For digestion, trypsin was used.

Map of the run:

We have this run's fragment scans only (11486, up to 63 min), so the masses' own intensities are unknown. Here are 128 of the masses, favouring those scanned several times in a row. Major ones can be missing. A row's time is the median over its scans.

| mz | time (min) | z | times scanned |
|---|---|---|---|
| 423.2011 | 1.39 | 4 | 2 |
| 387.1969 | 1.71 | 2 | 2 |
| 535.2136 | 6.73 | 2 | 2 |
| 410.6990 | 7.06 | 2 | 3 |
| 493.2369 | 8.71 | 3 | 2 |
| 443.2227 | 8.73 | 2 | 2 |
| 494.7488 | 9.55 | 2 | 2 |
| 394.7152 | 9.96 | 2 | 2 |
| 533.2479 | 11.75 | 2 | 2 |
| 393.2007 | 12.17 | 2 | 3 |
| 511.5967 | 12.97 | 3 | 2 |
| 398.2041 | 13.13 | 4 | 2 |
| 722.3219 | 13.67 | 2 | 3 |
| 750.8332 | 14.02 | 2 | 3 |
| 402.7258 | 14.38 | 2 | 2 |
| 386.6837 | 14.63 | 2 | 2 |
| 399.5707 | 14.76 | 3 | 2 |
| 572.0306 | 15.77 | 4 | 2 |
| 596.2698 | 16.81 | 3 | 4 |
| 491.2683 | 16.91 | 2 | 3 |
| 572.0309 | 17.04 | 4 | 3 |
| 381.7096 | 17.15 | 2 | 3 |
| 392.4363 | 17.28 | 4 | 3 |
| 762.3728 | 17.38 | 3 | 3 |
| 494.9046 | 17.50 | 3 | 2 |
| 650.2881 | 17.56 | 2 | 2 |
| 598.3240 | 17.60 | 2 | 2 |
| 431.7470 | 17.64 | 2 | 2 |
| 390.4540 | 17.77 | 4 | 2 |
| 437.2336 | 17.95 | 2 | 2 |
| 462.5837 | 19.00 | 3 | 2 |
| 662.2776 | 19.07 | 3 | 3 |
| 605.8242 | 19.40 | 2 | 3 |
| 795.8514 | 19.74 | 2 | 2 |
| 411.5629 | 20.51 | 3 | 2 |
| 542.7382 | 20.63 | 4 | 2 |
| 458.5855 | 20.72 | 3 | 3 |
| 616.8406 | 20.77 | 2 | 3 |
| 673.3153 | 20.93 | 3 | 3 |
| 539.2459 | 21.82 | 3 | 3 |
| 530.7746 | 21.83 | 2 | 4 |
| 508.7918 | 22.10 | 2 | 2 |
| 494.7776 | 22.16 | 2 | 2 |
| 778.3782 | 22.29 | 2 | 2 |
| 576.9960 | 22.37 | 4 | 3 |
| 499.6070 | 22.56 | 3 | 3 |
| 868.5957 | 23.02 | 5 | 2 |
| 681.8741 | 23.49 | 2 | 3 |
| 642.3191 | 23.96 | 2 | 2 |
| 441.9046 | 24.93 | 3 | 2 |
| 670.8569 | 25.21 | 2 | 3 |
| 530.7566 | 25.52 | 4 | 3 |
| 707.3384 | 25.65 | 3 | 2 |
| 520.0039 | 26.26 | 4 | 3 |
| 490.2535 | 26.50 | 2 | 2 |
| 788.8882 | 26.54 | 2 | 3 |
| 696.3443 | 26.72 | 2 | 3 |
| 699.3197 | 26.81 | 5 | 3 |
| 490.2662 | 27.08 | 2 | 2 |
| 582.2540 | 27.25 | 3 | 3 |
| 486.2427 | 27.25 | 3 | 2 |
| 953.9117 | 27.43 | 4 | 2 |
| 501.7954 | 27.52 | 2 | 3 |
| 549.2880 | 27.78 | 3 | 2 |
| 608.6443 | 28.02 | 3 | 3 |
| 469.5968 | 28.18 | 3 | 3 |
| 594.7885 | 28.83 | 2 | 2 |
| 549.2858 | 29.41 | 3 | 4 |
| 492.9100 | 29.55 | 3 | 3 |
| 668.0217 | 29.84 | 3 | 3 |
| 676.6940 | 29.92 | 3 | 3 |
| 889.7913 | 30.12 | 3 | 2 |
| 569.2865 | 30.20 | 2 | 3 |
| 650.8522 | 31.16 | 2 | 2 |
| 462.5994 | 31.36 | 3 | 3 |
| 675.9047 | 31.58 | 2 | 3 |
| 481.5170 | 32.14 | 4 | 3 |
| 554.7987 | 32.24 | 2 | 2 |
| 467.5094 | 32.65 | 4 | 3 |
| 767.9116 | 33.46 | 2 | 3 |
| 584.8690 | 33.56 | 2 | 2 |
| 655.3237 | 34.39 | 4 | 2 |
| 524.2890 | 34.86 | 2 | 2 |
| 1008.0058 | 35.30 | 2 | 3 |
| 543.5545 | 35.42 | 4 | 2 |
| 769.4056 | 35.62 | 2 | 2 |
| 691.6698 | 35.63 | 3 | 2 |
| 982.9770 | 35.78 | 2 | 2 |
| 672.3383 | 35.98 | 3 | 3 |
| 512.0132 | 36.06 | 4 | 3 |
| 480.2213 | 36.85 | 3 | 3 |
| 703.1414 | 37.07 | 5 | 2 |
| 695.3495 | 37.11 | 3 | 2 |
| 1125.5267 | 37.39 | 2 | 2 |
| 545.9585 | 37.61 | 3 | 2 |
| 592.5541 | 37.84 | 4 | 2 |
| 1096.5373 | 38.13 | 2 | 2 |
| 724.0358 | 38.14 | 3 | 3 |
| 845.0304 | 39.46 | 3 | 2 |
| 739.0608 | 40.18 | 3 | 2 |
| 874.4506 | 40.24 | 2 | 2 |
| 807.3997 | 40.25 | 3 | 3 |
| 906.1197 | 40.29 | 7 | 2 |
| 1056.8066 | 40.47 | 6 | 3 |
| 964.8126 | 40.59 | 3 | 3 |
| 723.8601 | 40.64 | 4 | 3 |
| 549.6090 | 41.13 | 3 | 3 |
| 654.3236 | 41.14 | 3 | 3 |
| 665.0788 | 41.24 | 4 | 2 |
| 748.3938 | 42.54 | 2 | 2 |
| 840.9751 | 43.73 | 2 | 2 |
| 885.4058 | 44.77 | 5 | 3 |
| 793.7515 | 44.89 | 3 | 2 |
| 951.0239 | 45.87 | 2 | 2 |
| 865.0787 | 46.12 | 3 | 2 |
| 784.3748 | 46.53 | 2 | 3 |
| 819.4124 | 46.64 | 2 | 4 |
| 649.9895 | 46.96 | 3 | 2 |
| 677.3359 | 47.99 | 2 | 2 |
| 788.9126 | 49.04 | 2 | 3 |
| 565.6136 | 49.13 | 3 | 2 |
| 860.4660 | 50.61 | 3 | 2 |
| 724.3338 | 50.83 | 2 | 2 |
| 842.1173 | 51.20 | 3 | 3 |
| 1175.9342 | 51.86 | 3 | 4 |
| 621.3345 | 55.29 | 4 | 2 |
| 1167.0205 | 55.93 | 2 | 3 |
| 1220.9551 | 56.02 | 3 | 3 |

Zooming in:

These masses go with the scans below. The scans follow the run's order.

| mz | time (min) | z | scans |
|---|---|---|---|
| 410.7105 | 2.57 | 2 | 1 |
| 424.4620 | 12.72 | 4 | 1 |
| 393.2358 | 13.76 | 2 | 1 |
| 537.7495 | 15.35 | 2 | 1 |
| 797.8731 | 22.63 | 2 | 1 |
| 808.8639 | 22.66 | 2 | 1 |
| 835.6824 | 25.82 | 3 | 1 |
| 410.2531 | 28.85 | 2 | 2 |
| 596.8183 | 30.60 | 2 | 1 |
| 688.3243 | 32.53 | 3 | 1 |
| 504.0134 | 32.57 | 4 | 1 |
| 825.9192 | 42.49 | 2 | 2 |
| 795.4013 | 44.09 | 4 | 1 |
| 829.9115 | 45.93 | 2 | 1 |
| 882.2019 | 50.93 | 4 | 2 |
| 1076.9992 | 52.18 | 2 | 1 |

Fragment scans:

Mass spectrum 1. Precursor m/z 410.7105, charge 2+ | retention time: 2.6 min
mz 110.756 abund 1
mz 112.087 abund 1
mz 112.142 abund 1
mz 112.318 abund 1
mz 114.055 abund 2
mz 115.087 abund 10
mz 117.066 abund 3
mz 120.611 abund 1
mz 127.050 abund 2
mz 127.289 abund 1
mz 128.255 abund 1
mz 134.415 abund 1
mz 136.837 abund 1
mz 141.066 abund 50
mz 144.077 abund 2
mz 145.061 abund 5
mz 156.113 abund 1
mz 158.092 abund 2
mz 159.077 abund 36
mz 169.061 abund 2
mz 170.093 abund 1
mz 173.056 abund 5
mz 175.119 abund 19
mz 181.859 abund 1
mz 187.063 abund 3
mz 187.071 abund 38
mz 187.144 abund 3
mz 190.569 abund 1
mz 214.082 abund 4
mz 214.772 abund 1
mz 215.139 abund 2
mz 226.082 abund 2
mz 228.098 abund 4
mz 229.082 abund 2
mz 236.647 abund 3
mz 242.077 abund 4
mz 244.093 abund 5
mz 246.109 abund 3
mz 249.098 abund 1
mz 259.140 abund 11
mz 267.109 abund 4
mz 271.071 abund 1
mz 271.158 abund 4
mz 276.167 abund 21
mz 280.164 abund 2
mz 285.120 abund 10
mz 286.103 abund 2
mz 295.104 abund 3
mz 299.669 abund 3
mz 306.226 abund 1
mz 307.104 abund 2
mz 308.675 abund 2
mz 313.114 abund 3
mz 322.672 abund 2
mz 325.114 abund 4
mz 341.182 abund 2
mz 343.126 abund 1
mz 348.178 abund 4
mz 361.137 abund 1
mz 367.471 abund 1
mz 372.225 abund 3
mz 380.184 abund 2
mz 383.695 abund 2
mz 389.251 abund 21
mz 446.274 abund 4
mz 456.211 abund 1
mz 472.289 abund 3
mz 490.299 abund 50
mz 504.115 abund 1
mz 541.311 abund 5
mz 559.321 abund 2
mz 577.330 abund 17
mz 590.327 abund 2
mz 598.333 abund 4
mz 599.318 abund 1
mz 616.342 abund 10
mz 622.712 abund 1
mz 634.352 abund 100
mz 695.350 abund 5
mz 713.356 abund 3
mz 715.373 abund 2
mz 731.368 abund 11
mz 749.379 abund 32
Suggested sequence: ADGSTITR [0.99]
Ion assignments:
634.35: y6
490.30: y4
187.07: b2
159.08: a2
749.38: y7
389.25: y3
276.17: y2
175.12: y1
577.33: y5
731.37: y7-H2O
259.14: y2-NH3
616.34: y6-H2O
244.09: b3
173.06: internal DG
145.06: internal GS
228.10: internal GST-H2O
246.11: internal GST
313.11: b4-H2O
236.65: y4-H2O(2+)
187.14: internal TI-CO
117.07: internal GS-CO
472.29: y4-H2O
372.23: y3-NH3
169.06: b2-H2O
158.09: y1-NH3
308.68: y6-H2O(2+)
226.08: b3-H2O
280.16: y5-H2O(2+)
127.05: internal GS-H2O
559.32: y5-H2O
215.14: internal TI
361.14: internal DGST
112.09: R-NH3 immonium

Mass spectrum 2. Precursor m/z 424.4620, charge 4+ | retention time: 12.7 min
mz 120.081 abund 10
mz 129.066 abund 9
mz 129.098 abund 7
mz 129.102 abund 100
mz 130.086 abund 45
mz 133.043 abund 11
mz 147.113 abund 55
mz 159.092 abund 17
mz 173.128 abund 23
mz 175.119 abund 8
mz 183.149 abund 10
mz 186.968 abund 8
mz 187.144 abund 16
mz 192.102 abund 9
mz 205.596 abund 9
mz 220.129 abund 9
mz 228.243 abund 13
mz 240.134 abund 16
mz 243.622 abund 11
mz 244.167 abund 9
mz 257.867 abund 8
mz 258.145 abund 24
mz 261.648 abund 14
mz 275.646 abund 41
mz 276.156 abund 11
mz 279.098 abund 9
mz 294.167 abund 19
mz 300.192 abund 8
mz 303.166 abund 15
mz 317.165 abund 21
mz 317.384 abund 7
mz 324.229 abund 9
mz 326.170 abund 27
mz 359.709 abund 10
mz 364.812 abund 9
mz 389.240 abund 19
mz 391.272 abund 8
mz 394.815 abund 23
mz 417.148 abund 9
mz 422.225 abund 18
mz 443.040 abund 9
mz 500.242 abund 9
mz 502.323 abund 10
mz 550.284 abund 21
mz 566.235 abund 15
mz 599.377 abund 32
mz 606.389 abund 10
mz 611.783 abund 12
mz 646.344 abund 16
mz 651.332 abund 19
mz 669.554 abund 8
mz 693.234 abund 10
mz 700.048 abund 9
Suggested sequence: not identified

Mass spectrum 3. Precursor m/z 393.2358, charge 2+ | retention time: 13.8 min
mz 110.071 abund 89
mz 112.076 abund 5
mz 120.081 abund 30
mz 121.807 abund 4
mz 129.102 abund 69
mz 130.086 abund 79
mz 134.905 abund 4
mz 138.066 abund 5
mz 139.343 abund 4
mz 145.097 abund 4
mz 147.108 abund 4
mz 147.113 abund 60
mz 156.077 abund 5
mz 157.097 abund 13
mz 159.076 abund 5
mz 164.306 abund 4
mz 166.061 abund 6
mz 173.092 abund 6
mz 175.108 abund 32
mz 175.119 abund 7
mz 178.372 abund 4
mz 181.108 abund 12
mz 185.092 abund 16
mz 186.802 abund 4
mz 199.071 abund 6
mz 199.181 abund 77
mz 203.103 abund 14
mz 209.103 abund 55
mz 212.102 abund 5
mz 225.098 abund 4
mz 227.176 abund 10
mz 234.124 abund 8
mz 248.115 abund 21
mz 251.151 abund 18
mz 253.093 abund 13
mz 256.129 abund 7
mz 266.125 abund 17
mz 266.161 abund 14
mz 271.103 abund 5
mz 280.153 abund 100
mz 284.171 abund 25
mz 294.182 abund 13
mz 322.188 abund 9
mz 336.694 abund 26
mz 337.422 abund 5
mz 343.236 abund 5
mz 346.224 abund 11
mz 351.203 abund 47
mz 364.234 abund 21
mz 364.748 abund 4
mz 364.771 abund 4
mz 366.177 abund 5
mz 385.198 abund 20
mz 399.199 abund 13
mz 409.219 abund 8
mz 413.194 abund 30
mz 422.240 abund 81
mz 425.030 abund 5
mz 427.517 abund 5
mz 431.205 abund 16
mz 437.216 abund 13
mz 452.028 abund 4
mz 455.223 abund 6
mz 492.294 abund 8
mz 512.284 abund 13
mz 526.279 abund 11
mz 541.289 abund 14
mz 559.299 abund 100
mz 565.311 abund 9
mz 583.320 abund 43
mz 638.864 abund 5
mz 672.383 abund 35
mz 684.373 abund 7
Suggested sequence: LLHAGFK [0.99]
Ion assignments:
280.15: y5(2+)
559.30: y5
110.07: H immonium
422.24: y4
130.09: y1-NH3
199.18: a2
129.10: y1-H2O
147.11: y1
209.10: internal HA
351.20: y3
672.38: y6
120.08: F immonium
413.19: internal HAGF
336.69: y6(2+)
364.23: b3
251.15: internal LH
266.13: internal HAG
294.18: y2
181.11: internal HA-CO
346.22: b3-H2O
227.18: b2
322.19: internal LHA
492.29: b5

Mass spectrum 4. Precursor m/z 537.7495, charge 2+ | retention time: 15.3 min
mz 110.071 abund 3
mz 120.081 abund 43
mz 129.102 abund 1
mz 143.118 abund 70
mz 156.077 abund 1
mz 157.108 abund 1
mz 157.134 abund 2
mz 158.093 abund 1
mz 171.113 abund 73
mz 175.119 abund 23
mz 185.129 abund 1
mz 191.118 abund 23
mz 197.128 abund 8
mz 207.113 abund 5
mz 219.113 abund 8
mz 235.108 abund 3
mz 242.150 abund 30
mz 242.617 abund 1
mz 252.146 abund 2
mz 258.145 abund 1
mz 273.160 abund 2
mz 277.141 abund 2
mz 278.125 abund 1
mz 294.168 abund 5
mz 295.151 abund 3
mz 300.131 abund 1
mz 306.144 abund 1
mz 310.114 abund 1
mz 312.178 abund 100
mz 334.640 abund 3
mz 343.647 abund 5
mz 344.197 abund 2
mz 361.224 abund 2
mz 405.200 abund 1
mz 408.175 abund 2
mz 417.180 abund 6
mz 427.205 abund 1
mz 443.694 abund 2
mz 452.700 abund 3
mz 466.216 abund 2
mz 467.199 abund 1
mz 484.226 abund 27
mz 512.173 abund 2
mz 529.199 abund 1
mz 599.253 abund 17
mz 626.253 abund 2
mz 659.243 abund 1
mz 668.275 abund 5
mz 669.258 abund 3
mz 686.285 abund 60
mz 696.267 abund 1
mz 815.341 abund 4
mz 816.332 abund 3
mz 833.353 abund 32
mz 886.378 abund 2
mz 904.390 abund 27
Suggested sequence: GLAFSDGDHR [0.99]
Ion assignments:
312.18: y2
171.11: b2
143.12: a2
686.29: y6
120.08: F immonium
833.35: y7
242.15: b3
904.39: y8
484.23: y4
191.12: internal AF-CO
175.12: y1
599.25: y5
219.11: internal AF
417.18: y7(2+)
668.28: y6-H2O
343.65: y6(2+)
207.11: internal FS-CO
294.17: y2-H2O
815.34: y7-H2O
452.70: y8(2+)
110.07: H immonium
334.64: y6-H2O(2+)
669.26: y6-NH3
295.15: y2-NH3
816.33: y7-NH3
235.11: internal FS
886.38: y8-H2O
157.13: internal LA-CO
466.22: y4-H2O
408.18: y7-H2O(2+)
443.69: y8-H2O(2+)
157.11: y1-H2O
310.11: internal GDH
467.20: y4-NH3
300.13: y5(2+)
185.13: internal LA
158.09: y1-NH3
427.21: y3
306.14: internal AFS

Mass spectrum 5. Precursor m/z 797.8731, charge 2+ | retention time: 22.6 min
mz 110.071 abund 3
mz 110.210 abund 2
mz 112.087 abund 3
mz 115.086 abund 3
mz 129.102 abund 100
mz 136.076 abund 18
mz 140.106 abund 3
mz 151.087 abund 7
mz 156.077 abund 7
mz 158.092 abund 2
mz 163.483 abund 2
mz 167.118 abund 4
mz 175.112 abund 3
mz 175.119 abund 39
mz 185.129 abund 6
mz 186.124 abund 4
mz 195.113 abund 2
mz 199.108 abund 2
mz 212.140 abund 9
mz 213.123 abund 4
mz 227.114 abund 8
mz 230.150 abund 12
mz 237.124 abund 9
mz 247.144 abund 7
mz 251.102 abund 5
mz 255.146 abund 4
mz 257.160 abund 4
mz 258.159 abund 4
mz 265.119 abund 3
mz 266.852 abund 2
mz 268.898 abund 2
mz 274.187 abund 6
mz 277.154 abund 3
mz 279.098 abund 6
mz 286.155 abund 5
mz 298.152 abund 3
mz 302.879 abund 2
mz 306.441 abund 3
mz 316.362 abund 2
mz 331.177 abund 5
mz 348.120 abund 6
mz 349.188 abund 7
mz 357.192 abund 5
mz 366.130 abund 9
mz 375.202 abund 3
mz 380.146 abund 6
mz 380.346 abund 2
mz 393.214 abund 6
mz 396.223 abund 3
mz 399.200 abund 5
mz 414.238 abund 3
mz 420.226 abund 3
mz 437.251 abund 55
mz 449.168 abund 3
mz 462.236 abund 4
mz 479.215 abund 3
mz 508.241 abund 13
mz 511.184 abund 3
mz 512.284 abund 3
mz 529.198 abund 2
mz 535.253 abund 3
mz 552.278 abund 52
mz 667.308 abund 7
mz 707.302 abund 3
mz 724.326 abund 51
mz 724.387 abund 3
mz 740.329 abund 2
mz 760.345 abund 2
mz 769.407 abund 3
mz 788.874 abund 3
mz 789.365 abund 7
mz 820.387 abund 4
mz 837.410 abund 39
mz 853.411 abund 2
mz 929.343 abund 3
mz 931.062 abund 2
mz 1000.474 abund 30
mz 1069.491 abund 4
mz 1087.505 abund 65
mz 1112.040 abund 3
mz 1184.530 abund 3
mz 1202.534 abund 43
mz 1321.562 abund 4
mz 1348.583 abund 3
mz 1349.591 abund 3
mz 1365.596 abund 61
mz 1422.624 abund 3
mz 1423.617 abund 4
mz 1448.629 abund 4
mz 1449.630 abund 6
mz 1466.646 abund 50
Suggested sequence: KTYDSYLGDDYVR [0.99]
Ion assignments:
1087.51: y9
1365.60: y11
437.25: y3
552.28: y4
724.33: y6
1466.65: y12
1202.53: y10
837.41: y7
175.12: y1
1000.47: y8
136.08: Y immonium
508.24: b4
230.15: b2
212.14: b2-H2O
237.12: internal TY-CO
366.13: internal YDS
667.31: y5
789.37: precursor-NH3(2+)
279.10: internal YD
393.21: b3
380.15: internal TYD
1449.63: y12-NH3
274.19: y2
348.12: internal YDS-H2O
251.10: internal SY
1448.63: y12-H2O
213.12: b2-NH3
820.39: y7-NH3
1321.56: b11
1069.49: y9-H2O
257.16: y2-NH3
265.12: internal TY
479.22: internal DSYL
707.30: y6-NH3
420.23: y3-NH3
788.87: precursor-H2O(2+)
1184.53: y10-H2O
535.25: y4-NH3
112.09: R-NH3 immonium
375.20: b3-H2O
277.15: internal YL
740.33: b6-H2O
853.41: b7-H2O
158.09: y1-NH3

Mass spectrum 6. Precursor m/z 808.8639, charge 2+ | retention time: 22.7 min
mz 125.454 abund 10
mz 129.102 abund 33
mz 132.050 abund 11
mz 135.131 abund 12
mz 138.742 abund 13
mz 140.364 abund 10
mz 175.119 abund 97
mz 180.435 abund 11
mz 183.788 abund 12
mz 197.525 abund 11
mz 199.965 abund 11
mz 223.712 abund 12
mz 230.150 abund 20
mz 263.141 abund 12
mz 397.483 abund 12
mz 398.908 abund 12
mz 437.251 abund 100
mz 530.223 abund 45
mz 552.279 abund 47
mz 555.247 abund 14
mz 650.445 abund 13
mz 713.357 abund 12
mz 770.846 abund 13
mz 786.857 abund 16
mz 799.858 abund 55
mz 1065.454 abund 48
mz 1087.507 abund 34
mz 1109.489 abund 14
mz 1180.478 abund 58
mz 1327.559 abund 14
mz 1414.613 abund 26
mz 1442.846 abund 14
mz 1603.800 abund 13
Suggested sequence: KTYDSYLGDDYVR + a sodium ion in place of a proton (+21.982 Da) (site open) [0.40]
Ion assignments:
437.25: y3
175.12: y1
1180.48: b10
799.86: precursor-H2O(2+)
1065.45: b9
552.28: y4
530.22: b4
1087.51: y9
230.15: b2
263.14: internal YV

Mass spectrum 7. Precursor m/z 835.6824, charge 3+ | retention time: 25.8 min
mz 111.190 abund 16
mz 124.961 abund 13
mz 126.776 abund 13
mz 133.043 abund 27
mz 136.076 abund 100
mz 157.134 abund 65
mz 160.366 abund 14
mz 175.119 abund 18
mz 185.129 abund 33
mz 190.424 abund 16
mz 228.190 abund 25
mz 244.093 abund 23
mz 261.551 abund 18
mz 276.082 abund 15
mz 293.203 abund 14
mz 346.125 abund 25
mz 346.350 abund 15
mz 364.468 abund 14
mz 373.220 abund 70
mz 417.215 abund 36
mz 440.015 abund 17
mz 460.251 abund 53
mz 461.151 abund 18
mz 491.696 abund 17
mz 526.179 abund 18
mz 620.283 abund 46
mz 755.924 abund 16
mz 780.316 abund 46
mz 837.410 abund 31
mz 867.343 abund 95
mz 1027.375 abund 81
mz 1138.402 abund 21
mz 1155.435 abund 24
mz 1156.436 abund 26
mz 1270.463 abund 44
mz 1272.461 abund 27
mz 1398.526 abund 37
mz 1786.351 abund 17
Suggested sequence: ALYSIDTEDVQDQC[Carbamidomethyl]SC[Carbamidomethyl]C[Carbamidomethyl]SPTR [0.99]
Ion assignments:
136.08: Y immonium
867.34: y7
1027.38: y8
373.22: y3
157.13: a2
460.25: y4
780.32: y6
620.28: y5
1270.46: y10
1398.53: y11
417.22: b4-H2O
185.13: b2
133.04: C(cam) immonium
1156.44: y9 13C
346.13: internal DTE
1155.44: y9
244.09: internal QD
1138.40: y9-NH3
175.12: y1
461.15: internal DTED

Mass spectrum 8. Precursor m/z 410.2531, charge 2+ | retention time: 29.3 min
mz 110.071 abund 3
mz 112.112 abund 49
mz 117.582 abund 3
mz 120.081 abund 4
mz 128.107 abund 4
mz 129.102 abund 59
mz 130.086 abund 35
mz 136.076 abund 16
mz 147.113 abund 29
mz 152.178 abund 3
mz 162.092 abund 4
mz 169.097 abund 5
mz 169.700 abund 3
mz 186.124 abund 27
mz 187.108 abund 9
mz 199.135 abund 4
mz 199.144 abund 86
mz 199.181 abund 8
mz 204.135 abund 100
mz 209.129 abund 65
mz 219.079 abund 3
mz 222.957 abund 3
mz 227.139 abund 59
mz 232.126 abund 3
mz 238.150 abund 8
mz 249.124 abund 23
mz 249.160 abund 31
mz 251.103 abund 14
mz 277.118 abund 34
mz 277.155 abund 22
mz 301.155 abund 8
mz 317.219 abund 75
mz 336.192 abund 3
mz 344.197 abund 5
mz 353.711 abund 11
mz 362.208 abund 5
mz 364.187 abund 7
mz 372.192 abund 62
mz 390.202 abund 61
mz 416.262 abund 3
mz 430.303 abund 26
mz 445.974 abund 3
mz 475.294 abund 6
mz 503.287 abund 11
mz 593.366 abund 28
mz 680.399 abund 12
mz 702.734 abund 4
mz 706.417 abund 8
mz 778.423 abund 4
Suggested sequence: [Delta:H(2)C(2)]-ISYIIGK [0.45]; else [Delta:H(2)C(2)]-LSYIIGK [0.45]
I/L variants: identical fragment masses.
Ion assignments (first sequence):
204.14: y2
199.14: a2
317.22: y3
209.13: b2-H2O
372.19: b3-H2O
390.20: b3
129.10: y1-H2O
227.14: b2
112.11: a1
130.09: y1-NH3
249.16: internal YI-CO
147.11: y1
593.37: y5
186.12: y2-H2O
430.30: y4
277.16: internal YI
136.08: Y immonium
251.10: internal SY
680.40: y6
503.29: b4
187.11: y2-NH3
364.19: internal SYI
475.29: a4
362.21: a3

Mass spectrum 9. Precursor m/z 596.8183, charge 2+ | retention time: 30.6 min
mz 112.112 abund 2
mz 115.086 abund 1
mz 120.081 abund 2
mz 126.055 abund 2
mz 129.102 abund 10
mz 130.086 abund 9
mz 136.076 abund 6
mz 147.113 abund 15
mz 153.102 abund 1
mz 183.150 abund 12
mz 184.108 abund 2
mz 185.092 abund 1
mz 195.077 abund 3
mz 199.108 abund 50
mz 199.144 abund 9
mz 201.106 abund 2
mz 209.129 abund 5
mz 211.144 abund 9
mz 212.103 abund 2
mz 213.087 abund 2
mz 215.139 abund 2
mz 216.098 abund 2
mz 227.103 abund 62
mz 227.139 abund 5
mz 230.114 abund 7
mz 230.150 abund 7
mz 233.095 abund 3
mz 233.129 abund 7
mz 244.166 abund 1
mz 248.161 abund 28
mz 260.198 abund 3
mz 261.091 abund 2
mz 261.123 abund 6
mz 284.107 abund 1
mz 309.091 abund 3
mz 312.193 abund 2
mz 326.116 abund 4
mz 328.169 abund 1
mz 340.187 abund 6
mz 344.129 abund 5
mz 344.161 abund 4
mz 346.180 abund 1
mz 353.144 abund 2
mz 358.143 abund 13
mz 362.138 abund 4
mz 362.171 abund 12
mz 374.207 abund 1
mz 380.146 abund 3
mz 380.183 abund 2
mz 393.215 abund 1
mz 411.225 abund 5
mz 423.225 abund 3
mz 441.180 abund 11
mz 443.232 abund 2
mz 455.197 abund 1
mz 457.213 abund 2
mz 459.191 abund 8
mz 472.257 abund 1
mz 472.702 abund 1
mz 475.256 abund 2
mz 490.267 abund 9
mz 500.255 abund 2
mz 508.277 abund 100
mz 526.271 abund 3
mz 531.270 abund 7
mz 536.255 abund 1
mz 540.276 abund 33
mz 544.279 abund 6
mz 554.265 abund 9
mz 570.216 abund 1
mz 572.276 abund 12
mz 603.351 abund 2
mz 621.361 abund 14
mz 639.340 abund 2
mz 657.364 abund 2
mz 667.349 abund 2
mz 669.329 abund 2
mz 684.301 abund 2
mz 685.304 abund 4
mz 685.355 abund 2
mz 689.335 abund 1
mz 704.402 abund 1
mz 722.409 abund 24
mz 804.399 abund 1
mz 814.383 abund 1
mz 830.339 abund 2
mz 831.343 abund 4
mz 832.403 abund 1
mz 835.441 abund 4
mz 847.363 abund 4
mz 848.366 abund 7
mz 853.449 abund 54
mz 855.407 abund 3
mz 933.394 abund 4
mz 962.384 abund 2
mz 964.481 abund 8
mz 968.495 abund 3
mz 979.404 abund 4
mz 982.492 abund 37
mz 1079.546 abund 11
Suggested sequence: IPEMTLPYTK [0.99]
Ion assignments:
508.28: y4
227.10: internal PE
853.45: y7
199.11: internal PE-CO
982.49: y8
540.28: y9(2+)
248.16: y2
722.41: y6
147.11: y1
621.36: y5
358.14: internal PEM
362.17: internal PYT
183.15: a2
572.28: b5
1079.55: y9
129.10: y1-H2O
130.09: y1-NH3
211.14: b2
554.27: b5-H2O
490.27: y4-H2O
459.19: internal PEMT
964.48: y8-H2O
230.15: y2-H2O
531.27: y9-H2O(2+)
233.13: internal PY-CO
136.08: Y immonium
340.19: b3
544.28: a5
261.12: internal PY
411.23: y3
344.13: internal EMT-H2O
362.14: internal EMT
835.44: y7-H2O
344.16: internal PYT-H2O
233.10: internal MT
669.33: internal PEMTLP
261.09: internal EM
657.36: a6
667.35: b6-H2O
312.19: a3
603.35: y5-H2O
685.36: b6
443.23: internal MTLP
475.26: internal TLPY
215.14: internal TL
328.17: internal MTL-H2O
346.18: internal MTL
374.21: internal LPY
393.22: y3-H2O
704.40: y6-H2O

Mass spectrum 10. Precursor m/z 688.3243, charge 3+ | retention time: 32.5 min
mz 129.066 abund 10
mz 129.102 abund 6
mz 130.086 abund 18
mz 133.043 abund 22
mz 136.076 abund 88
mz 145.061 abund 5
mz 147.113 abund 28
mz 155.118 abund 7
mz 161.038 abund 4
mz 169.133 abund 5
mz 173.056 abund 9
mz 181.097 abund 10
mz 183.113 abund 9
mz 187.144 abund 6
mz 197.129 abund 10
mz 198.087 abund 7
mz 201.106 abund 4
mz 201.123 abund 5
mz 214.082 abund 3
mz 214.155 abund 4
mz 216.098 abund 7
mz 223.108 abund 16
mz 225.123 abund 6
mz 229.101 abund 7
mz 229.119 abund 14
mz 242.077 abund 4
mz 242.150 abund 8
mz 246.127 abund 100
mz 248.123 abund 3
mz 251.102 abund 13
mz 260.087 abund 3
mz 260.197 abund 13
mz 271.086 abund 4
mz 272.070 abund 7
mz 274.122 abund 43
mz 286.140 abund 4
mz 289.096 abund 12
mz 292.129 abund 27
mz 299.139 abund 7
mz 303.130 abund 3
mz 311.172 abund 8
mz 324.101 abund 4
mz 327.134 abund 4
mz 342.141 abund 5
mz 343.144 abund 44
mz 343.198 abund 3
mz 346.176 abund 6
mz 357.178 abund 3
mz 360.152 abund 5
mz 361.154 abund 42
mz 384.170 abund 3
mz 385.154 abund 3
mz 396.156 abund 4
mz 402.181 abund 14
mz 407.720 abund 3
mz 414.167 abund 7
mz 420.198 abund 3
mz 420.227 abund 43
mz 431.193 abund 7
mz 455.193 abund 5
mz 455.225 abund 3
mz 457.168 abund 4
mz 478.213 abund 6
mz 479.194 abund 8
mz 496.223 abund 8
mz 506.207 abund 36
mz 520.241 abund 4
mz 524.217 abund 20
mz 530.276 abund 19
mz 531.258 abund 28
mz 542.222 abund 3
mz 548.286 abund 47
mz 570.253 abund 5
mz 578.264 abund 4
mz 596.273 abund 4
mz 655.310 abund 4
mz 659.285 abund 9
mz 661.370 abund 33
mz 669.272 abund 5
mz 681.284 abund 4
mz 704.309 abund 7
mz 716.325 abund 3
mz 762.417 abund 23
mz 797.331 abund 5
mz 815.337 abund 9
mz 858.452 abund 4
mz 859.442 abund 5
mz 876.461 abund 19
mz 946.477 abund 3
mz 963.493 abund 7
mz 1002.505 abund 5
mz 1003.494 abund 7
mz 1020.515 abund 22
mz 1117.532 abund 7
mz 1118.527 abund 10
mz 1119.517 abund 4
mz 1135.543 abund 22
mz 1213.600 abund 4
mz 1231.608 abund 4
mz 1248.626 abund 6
Suggested sequence: C[Carbamidomethyl]LSYYQLDGSNTIQC[Carbamidomethyl]IK [0.99]
Ion assignments:
246.13: a2
136.08: Y immonium
548.29: y4
343.14: b3-H2O
274.12: b2
420.23: y3
361.15: b3
506.21: b4-H2O
661.37: y5
531.26: y4-NH3
147.11: y1
292.13: internal YQ
762.42: y6
133.04: a1
1020.52: y9
1135.54: y10
524.22: b4
530.28: y4-H2O
876.46: y7
130.09: y1-NH3
223.11: internal SY-CO
402.18: internal IQC[Carbamidomethyl]
229.12: internal LD
260.20: y2
251.10: internal SY
289.10: internal QC[Carbamidomethyl]
1118.53: y10-H2O 13C
815.34: b6
183.11: internal LS-H2O
173.06: internal DG
242.15: internal QL
496.22: a4
963.49: y8
1117.53: y10-H2O
414.17: internal SYY
216.10: internal NT
198.09: internal NT-H2O
1003.49: y9-NH3
299.14: internal YY-CO
129.10: y1-H2O
1248.63: y11
1002.51: y9-H2O
145.06: internal GS
201.12: internal LS
797.33: b6-H2O
859.44: y7-NH3
360.15: internal GSNT
669.27: b5-H2O
455.19: internal YYQ
327.13: internal YY
396.16: internal SYY-H2O
286.14: internal LDG
214.16: internal QL-CO
242.08: internal DGS-H2O
858.45: y7-H2O
1231.61: y11-NH3
520.24: internal YQLD
343.20: internal TIQ
357.18: internal QLD
303.13: internal SNT
542.22: internal SYYQ
260.09: internal DGS

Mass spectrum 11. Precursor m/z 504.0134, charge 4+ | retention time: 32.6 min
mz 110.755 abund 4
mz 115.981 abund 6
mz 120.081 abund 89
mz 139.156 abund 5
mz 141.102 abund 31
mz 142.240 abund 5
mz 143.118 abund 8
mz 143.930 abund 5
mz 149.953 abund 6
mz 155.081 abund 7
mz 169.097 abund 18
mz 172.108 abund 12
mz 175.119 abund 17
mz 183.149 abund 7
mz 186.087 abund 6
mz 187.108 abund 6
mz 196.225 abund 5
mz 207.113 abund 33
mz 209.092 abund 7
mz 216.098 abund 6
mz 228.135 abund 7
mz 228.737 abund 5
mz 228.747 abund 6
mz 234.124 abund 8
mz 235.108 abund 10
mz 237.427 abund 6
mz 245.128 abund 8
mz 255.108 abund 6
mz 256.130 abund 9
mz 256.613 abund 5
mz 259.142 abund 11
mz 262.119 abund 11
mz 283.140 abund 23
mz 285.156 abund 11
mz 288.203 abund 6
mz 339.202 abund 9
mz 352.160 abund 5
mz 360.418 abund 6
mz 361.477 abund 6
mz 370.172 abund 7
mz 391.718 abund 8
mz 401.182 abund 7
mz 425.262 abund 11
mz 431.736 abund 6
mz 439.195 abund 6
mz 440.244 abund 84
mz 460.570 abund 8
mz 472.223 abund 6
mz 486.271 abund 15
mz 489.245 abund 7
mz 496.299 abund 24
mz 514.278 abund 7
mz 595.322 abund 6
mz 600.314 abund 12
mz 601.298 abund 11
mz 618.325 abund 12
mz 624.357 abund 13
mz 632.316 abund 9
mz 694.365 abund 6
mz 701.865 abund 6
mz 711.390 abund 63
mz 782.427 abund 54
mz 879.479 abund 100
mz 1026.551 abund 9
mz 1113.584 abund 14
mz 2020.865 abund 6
Suggested sequence: VGLNFSPGQSFPASQAHLR [0.99]
Ion assignments:
879.48: y8
120.08: F immonium
440.24: y8(2+)
711.39: y6
782.43: y7
207.11: internal FS-CO
141.10: internal PA-CO
496.30: y4
283.14: internal PGQ
169.10: internal PA
175.12: y1
1113.58: y10
624.36: y5
618.33: b6
600.31: b6-H2O
425.26: y3
285.16: internal GLN
262.12: internal NF
601.30: b6-NH3
235.11: internal FS
256.13: internal PAS
1026.55: y9
391.72: y7(2+)
234.12: internal NF-CO
245.13: internal FP
228.14: internal LN
370.17: internal SPGQ
155.08: internal PG
694.37: y6-NH3
186.09: internal GQ
216.10: internal QS
288.20: y2

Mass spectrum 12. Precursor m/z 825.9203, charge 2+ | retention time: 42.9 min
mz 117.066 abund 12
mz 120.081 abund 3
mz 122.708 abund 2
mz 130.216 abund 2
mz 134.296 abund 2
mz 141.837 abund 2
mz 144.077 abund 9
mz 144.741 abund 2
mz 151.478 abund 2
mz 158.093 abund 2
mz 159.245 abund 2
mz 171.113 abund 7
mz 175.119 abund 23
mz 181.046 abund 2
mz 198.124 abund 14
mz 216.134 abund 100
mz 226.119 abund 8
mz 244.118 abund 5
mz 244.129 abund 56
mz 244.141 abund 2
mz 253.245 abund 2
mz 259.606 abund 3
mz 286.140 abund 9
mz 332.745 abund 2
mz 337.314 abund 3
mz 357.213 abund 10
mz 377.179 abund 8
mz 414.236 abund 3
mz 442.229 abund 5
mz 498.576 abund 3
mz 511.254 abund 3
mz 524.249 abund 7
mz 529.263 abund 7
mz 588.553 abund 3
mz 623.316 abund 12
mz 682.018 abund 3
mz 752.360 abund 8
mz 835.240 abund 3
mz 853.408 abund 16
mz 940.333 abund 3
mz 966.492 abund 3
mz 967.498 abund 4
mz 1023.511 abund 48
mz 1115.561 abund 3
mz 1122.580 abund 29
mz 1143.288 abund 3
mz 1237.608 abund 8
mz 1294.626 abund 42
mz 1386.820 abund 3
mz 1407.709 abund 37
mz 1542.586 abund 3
Suggested sequence: [Carbamidomethyl]-SVLGDVGITEVFSDR [0.60]
Ion assignments:
216.13: a2
244.13: b2
1023.51: y9
1294.63: y12
1407.71: y13
1122.58: y10
175.12: y1
853.41: y7
117.07: a1
623.32: y5
357.21: b3
286.14: internal LGD
226.12: b2-H2O
1237.61: y11
752.36: y6
377.18: y3
524.25: y4
171.11: internal LG
529.26: b5
967.50: y8 13C
966.49: y8
414.24: b4
511.25: b5-H2O
120.08: F immonium
158.09: y1-NH3

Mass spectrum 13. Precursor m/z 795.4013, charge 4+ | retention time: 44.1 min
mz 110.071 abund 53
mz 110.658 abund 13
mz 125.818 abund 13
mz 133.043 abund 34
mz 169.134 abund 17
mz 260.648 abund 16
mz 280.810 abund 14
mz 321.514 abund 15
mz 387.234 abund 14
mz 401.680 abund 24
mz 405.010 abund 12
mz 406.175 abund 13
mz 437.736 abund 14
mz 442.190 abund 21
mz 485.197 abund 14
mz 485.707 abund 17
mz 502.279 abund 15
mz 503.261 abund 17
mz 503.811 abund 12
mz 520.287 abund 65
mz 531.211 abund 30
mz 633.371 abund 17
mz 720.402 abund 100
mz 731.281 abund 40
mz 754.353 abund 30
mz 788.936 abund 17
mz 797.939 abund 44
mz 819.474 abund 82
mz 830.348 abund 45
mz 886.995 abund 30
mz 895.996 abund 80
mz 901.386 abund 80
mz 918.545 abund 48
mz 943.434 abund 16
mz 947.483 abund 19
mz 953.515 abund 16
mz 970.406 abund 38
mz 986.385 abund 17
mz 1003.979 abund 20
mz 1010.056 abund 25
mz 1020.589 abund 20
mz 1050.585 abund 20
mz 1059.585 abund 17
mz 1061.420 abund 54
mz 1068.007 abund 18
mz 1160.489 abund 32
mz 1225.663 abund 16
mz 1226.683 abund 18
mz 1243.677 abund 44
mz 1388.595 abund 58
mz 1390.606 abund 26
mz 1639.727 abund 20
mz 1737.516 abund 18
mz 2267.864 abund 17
Suggested sequence: SC[Carbamidomethyl]RPN[Deamidated]DVAC[Carbamidomethyl]VLDPVHTISHTVVSLPTFR [0.95]
Ion assignments:
720.40: y6
819.47: y7
901.39: b8
896.00: y16(2+)
520.29: y4
1388.60: b12
1061.42: b9
110.07: H immonium
918.55: y8
830.35: b7
797.94: y14(2+)
1243.68: y11
731.28: b6
133.04: C(cam) immonium
1160.49: b10
754.35: b20(3+)
887.00: y16-H2O(2+)
531.21: b9(2+)
1010.06: y18(2+)
442.19: b8-H2O(2+)
1050.59: y19-H2O(2+)
1059.59: y19(2+)
503.26: y4-NH3
788.94: y14-H2O(2+)
633.37: y5
953.52: y17(2+)
260.65: y4(2+)
1225.66: y11-H2O
502.28: y4-H2O

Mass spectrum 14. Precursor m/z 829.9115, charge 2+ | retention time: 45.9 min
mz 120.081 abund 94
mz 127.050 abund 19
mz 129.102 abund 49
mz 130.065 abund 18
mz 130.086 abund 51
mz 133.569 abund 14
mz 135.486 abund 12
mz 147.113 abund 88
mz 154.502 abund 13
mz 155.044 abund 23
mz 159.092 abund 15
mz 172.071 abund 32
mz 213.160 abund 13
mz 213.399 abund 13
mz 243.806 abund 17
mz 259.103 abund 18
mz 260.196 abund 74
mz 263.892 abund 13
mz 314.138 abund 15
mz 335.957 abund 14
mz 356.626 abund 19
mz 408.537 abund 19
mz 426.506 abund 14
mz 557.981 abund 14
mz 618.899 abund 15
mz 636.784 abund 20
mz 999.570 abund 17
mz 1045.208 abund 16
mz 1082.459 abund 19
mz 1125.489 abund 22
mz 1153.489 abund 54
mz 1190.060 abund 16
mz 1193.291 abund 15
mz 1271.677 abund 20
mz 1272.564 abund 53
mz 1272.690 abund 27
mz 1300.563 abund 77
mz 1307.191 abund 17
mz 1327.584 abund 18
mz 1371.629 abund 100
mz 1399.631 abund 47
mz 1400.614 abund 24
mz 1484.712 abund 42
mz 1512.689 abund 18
Suggested sequence: no reliable match

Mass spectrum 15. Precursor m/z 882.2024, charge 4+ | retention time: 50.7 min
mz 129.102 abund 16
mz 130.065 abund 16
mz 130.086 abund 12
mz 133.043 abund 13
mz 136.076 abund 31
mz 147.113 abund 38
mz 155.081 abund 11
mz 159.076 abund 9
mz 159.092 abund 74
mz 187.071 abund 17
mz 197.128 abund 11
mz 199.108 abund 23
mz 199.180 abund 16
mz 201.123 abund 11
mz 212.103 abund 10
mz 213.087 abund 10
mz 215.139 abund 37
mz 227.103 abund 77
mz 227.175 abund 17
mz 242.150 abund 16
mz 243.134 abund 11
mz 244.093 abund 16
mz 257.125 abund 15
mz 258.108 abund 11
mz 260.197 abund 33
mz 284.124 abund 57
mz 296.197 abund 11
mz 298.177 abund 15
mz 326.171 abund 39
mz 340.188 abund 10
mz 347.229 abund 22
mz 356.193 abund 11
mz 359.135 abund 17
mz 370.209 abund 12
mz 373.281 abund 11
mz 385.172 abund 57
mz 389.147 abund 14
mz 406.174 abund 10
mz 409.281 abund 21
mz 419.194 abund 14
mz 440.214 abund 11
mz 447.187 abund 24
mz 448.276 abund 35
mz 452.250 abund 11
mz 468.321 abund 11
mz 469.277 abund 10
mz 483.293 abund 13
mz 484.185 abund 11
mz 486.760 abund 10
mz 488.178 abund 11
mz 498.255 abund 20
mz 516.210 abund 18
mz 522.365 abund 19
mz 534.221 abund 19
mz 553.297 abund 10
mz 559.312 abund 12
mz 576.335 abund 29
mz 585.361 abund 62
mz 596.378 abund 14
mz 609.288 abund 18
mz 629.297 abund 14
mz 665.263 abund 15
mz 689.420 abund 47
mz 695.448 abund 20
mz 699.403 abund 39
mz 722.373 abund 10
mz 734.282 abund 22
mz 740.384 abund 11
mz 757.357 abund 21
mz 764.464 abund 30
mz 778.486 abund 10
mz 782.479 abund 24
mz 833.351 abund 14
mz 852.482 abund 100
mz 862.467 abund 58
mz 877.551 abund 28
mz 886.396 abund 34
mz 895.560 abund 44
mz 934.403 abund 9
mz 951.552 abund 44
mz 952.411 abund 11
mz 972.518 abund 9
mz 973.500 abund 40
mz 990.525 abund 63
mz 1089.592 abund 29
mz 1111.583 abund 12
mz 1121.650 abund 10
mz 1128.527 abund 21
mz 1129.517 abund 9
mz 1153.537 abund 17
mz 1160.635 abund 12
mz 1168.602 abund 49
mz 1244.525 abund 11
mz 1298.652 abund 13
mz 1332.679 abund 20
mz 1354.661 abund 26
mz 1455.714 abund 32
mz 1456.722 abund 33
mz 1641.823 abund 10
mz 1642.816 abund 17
Suggested sequence: LLLQQVSLPEVPGEYSMSVTGEGC[Carbamidomethyl]VYLQTSLK [0.99]
Ion assignments:
852.48: y7
284.12: internal PGE
1168.60: y10
689.42: y6
895.56: b8
951.55: y8
326.17: internal PEV
147.11: y1
448.28: y4
260.20: y2
1456.72: y13 13C
1455.71: y13
136.08: Y immonium
764.46: b7-H2O
576.34: y5
877.55: b8-H2O
1354.66: y12
782.48: b7
447.19: internal PGEY
347.23: y3
695.45: b6
534.22: internal PGEYS
609.29: internal PEVPGE
1642.82: y15 13C
1153.54: y21(2+)
227.18: b2
244.09: internal GEG
199.18: a2
129.10: y1-H2O
665.26: internal PGEYSM
298.18: internal SLP
419.19: internal MSVT
596.38: b5
483.29: internal LLQQ
133.04: C(cam) immonium
370.21: internal LQQ
559.31: y5-NH3
130.09: y1-NH3
1111.58: y9
468.32: b4
356.19: internal QQV
1121.65: b10
469.28: internal LQQV
1641.82: y15
Apparently also in the isolation window: ELPTADLMQEWGDAVQYNPDIIK (3+), giving b2 243.13, b3 340.19, y3 373.28, y5 585.36, y6 699.40, b7 740.38, y7 862.47, y8 990.53, y9 1089.59, b10 1128.53, y10 1160.64, y12 1332.68

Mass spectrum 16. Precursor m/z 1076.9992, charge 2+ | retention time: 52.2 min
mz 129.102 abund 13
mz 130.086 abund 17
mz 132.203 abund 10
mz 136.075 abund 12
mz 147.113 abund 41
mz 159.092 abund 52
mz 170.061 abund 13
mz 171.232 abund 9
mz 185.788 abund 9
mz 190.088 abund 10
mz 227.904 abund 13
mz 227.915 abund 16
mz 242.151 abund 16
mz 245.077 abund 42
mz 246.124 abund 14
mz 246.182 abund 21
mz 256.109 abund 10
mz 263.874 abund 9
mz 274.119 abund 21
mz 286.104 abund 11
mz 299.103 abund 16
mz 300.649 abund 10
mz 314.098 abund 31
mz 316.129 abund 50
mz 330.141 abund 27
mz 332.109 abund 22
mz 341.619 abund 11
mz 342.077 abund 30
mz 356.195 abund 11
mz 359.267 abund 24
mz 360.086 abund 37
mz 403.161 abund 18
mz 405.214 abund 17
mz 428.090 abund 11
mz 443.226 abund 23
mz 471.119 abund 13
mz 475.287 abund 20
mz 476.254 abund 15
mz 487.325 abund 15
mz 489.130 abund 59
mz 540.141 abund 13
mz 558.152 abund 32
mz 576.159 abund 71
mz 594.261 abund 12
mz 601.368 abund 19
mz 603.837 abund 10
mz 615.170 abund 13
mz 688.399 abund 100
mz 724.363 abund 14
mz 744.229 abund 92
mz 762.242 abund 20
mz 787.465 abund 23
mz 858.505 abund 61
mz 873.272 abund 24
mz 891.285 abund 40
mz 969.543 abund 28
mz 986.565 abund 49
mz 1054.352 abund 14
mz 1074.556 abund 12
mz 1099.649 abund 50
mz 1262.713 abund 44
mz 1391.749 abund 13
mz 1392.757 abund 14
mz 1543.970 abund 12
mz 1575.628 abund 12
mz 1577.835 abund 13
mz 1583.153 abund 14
Suggested sequence: not identified

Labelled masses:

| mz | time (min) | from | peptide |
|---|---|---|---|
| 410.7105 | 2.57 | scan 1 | ADGSTITR |
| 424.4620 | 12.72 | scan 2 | unlabelled |
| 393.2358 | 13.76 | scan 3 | LLHAGFK |
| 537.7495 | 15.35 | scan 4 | GLAFSDGDHR |
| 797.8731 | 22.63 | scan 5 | KTYDSYLGDDYVR |
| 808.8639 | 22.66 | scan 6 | KTYDSYLGDDYVR and a sodium ion in place of a proton (+21.982 Da), position not fixed by the fragments (only a guess) |
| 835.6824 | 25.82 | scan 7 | ALYSIDTEDVQDQC[Carbamidomethyl]SC[Carbamidomethyl]C[Carbamidomethyl]SPTR |
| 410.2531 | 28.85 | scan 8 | [Delta:H(2)C(2)]-ISYIIGK (I or L uncertain) |
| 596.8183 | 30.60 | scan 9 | IPEMTLPYTK |
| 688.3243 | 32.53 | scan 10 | C[Carbamidomethyl]LSYYQLDGSNTIQC[Carbamidomethyl]IK |
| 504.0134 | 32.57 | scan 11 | VGLNFSPGQSFPASQAHLR |
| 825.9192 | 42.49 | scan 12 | [Carbamidomethyl]-SVLGDVGITEVFSDR (uncertain) |
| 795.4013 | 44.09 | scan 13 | SC[Carbamidomethyl]RPN[Deamidated]DVAC[Carbamidomethyl]VLDPVHTISHTVVSLPTFR |
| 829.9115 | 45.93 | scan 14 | unlabelled |
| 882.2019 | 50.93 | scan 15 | LLLQQVSLPEVPGEYSMSVTGEGC[Carbamidomethyl]VYLQTSLK |
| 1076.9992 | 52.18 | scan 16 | unlabelled |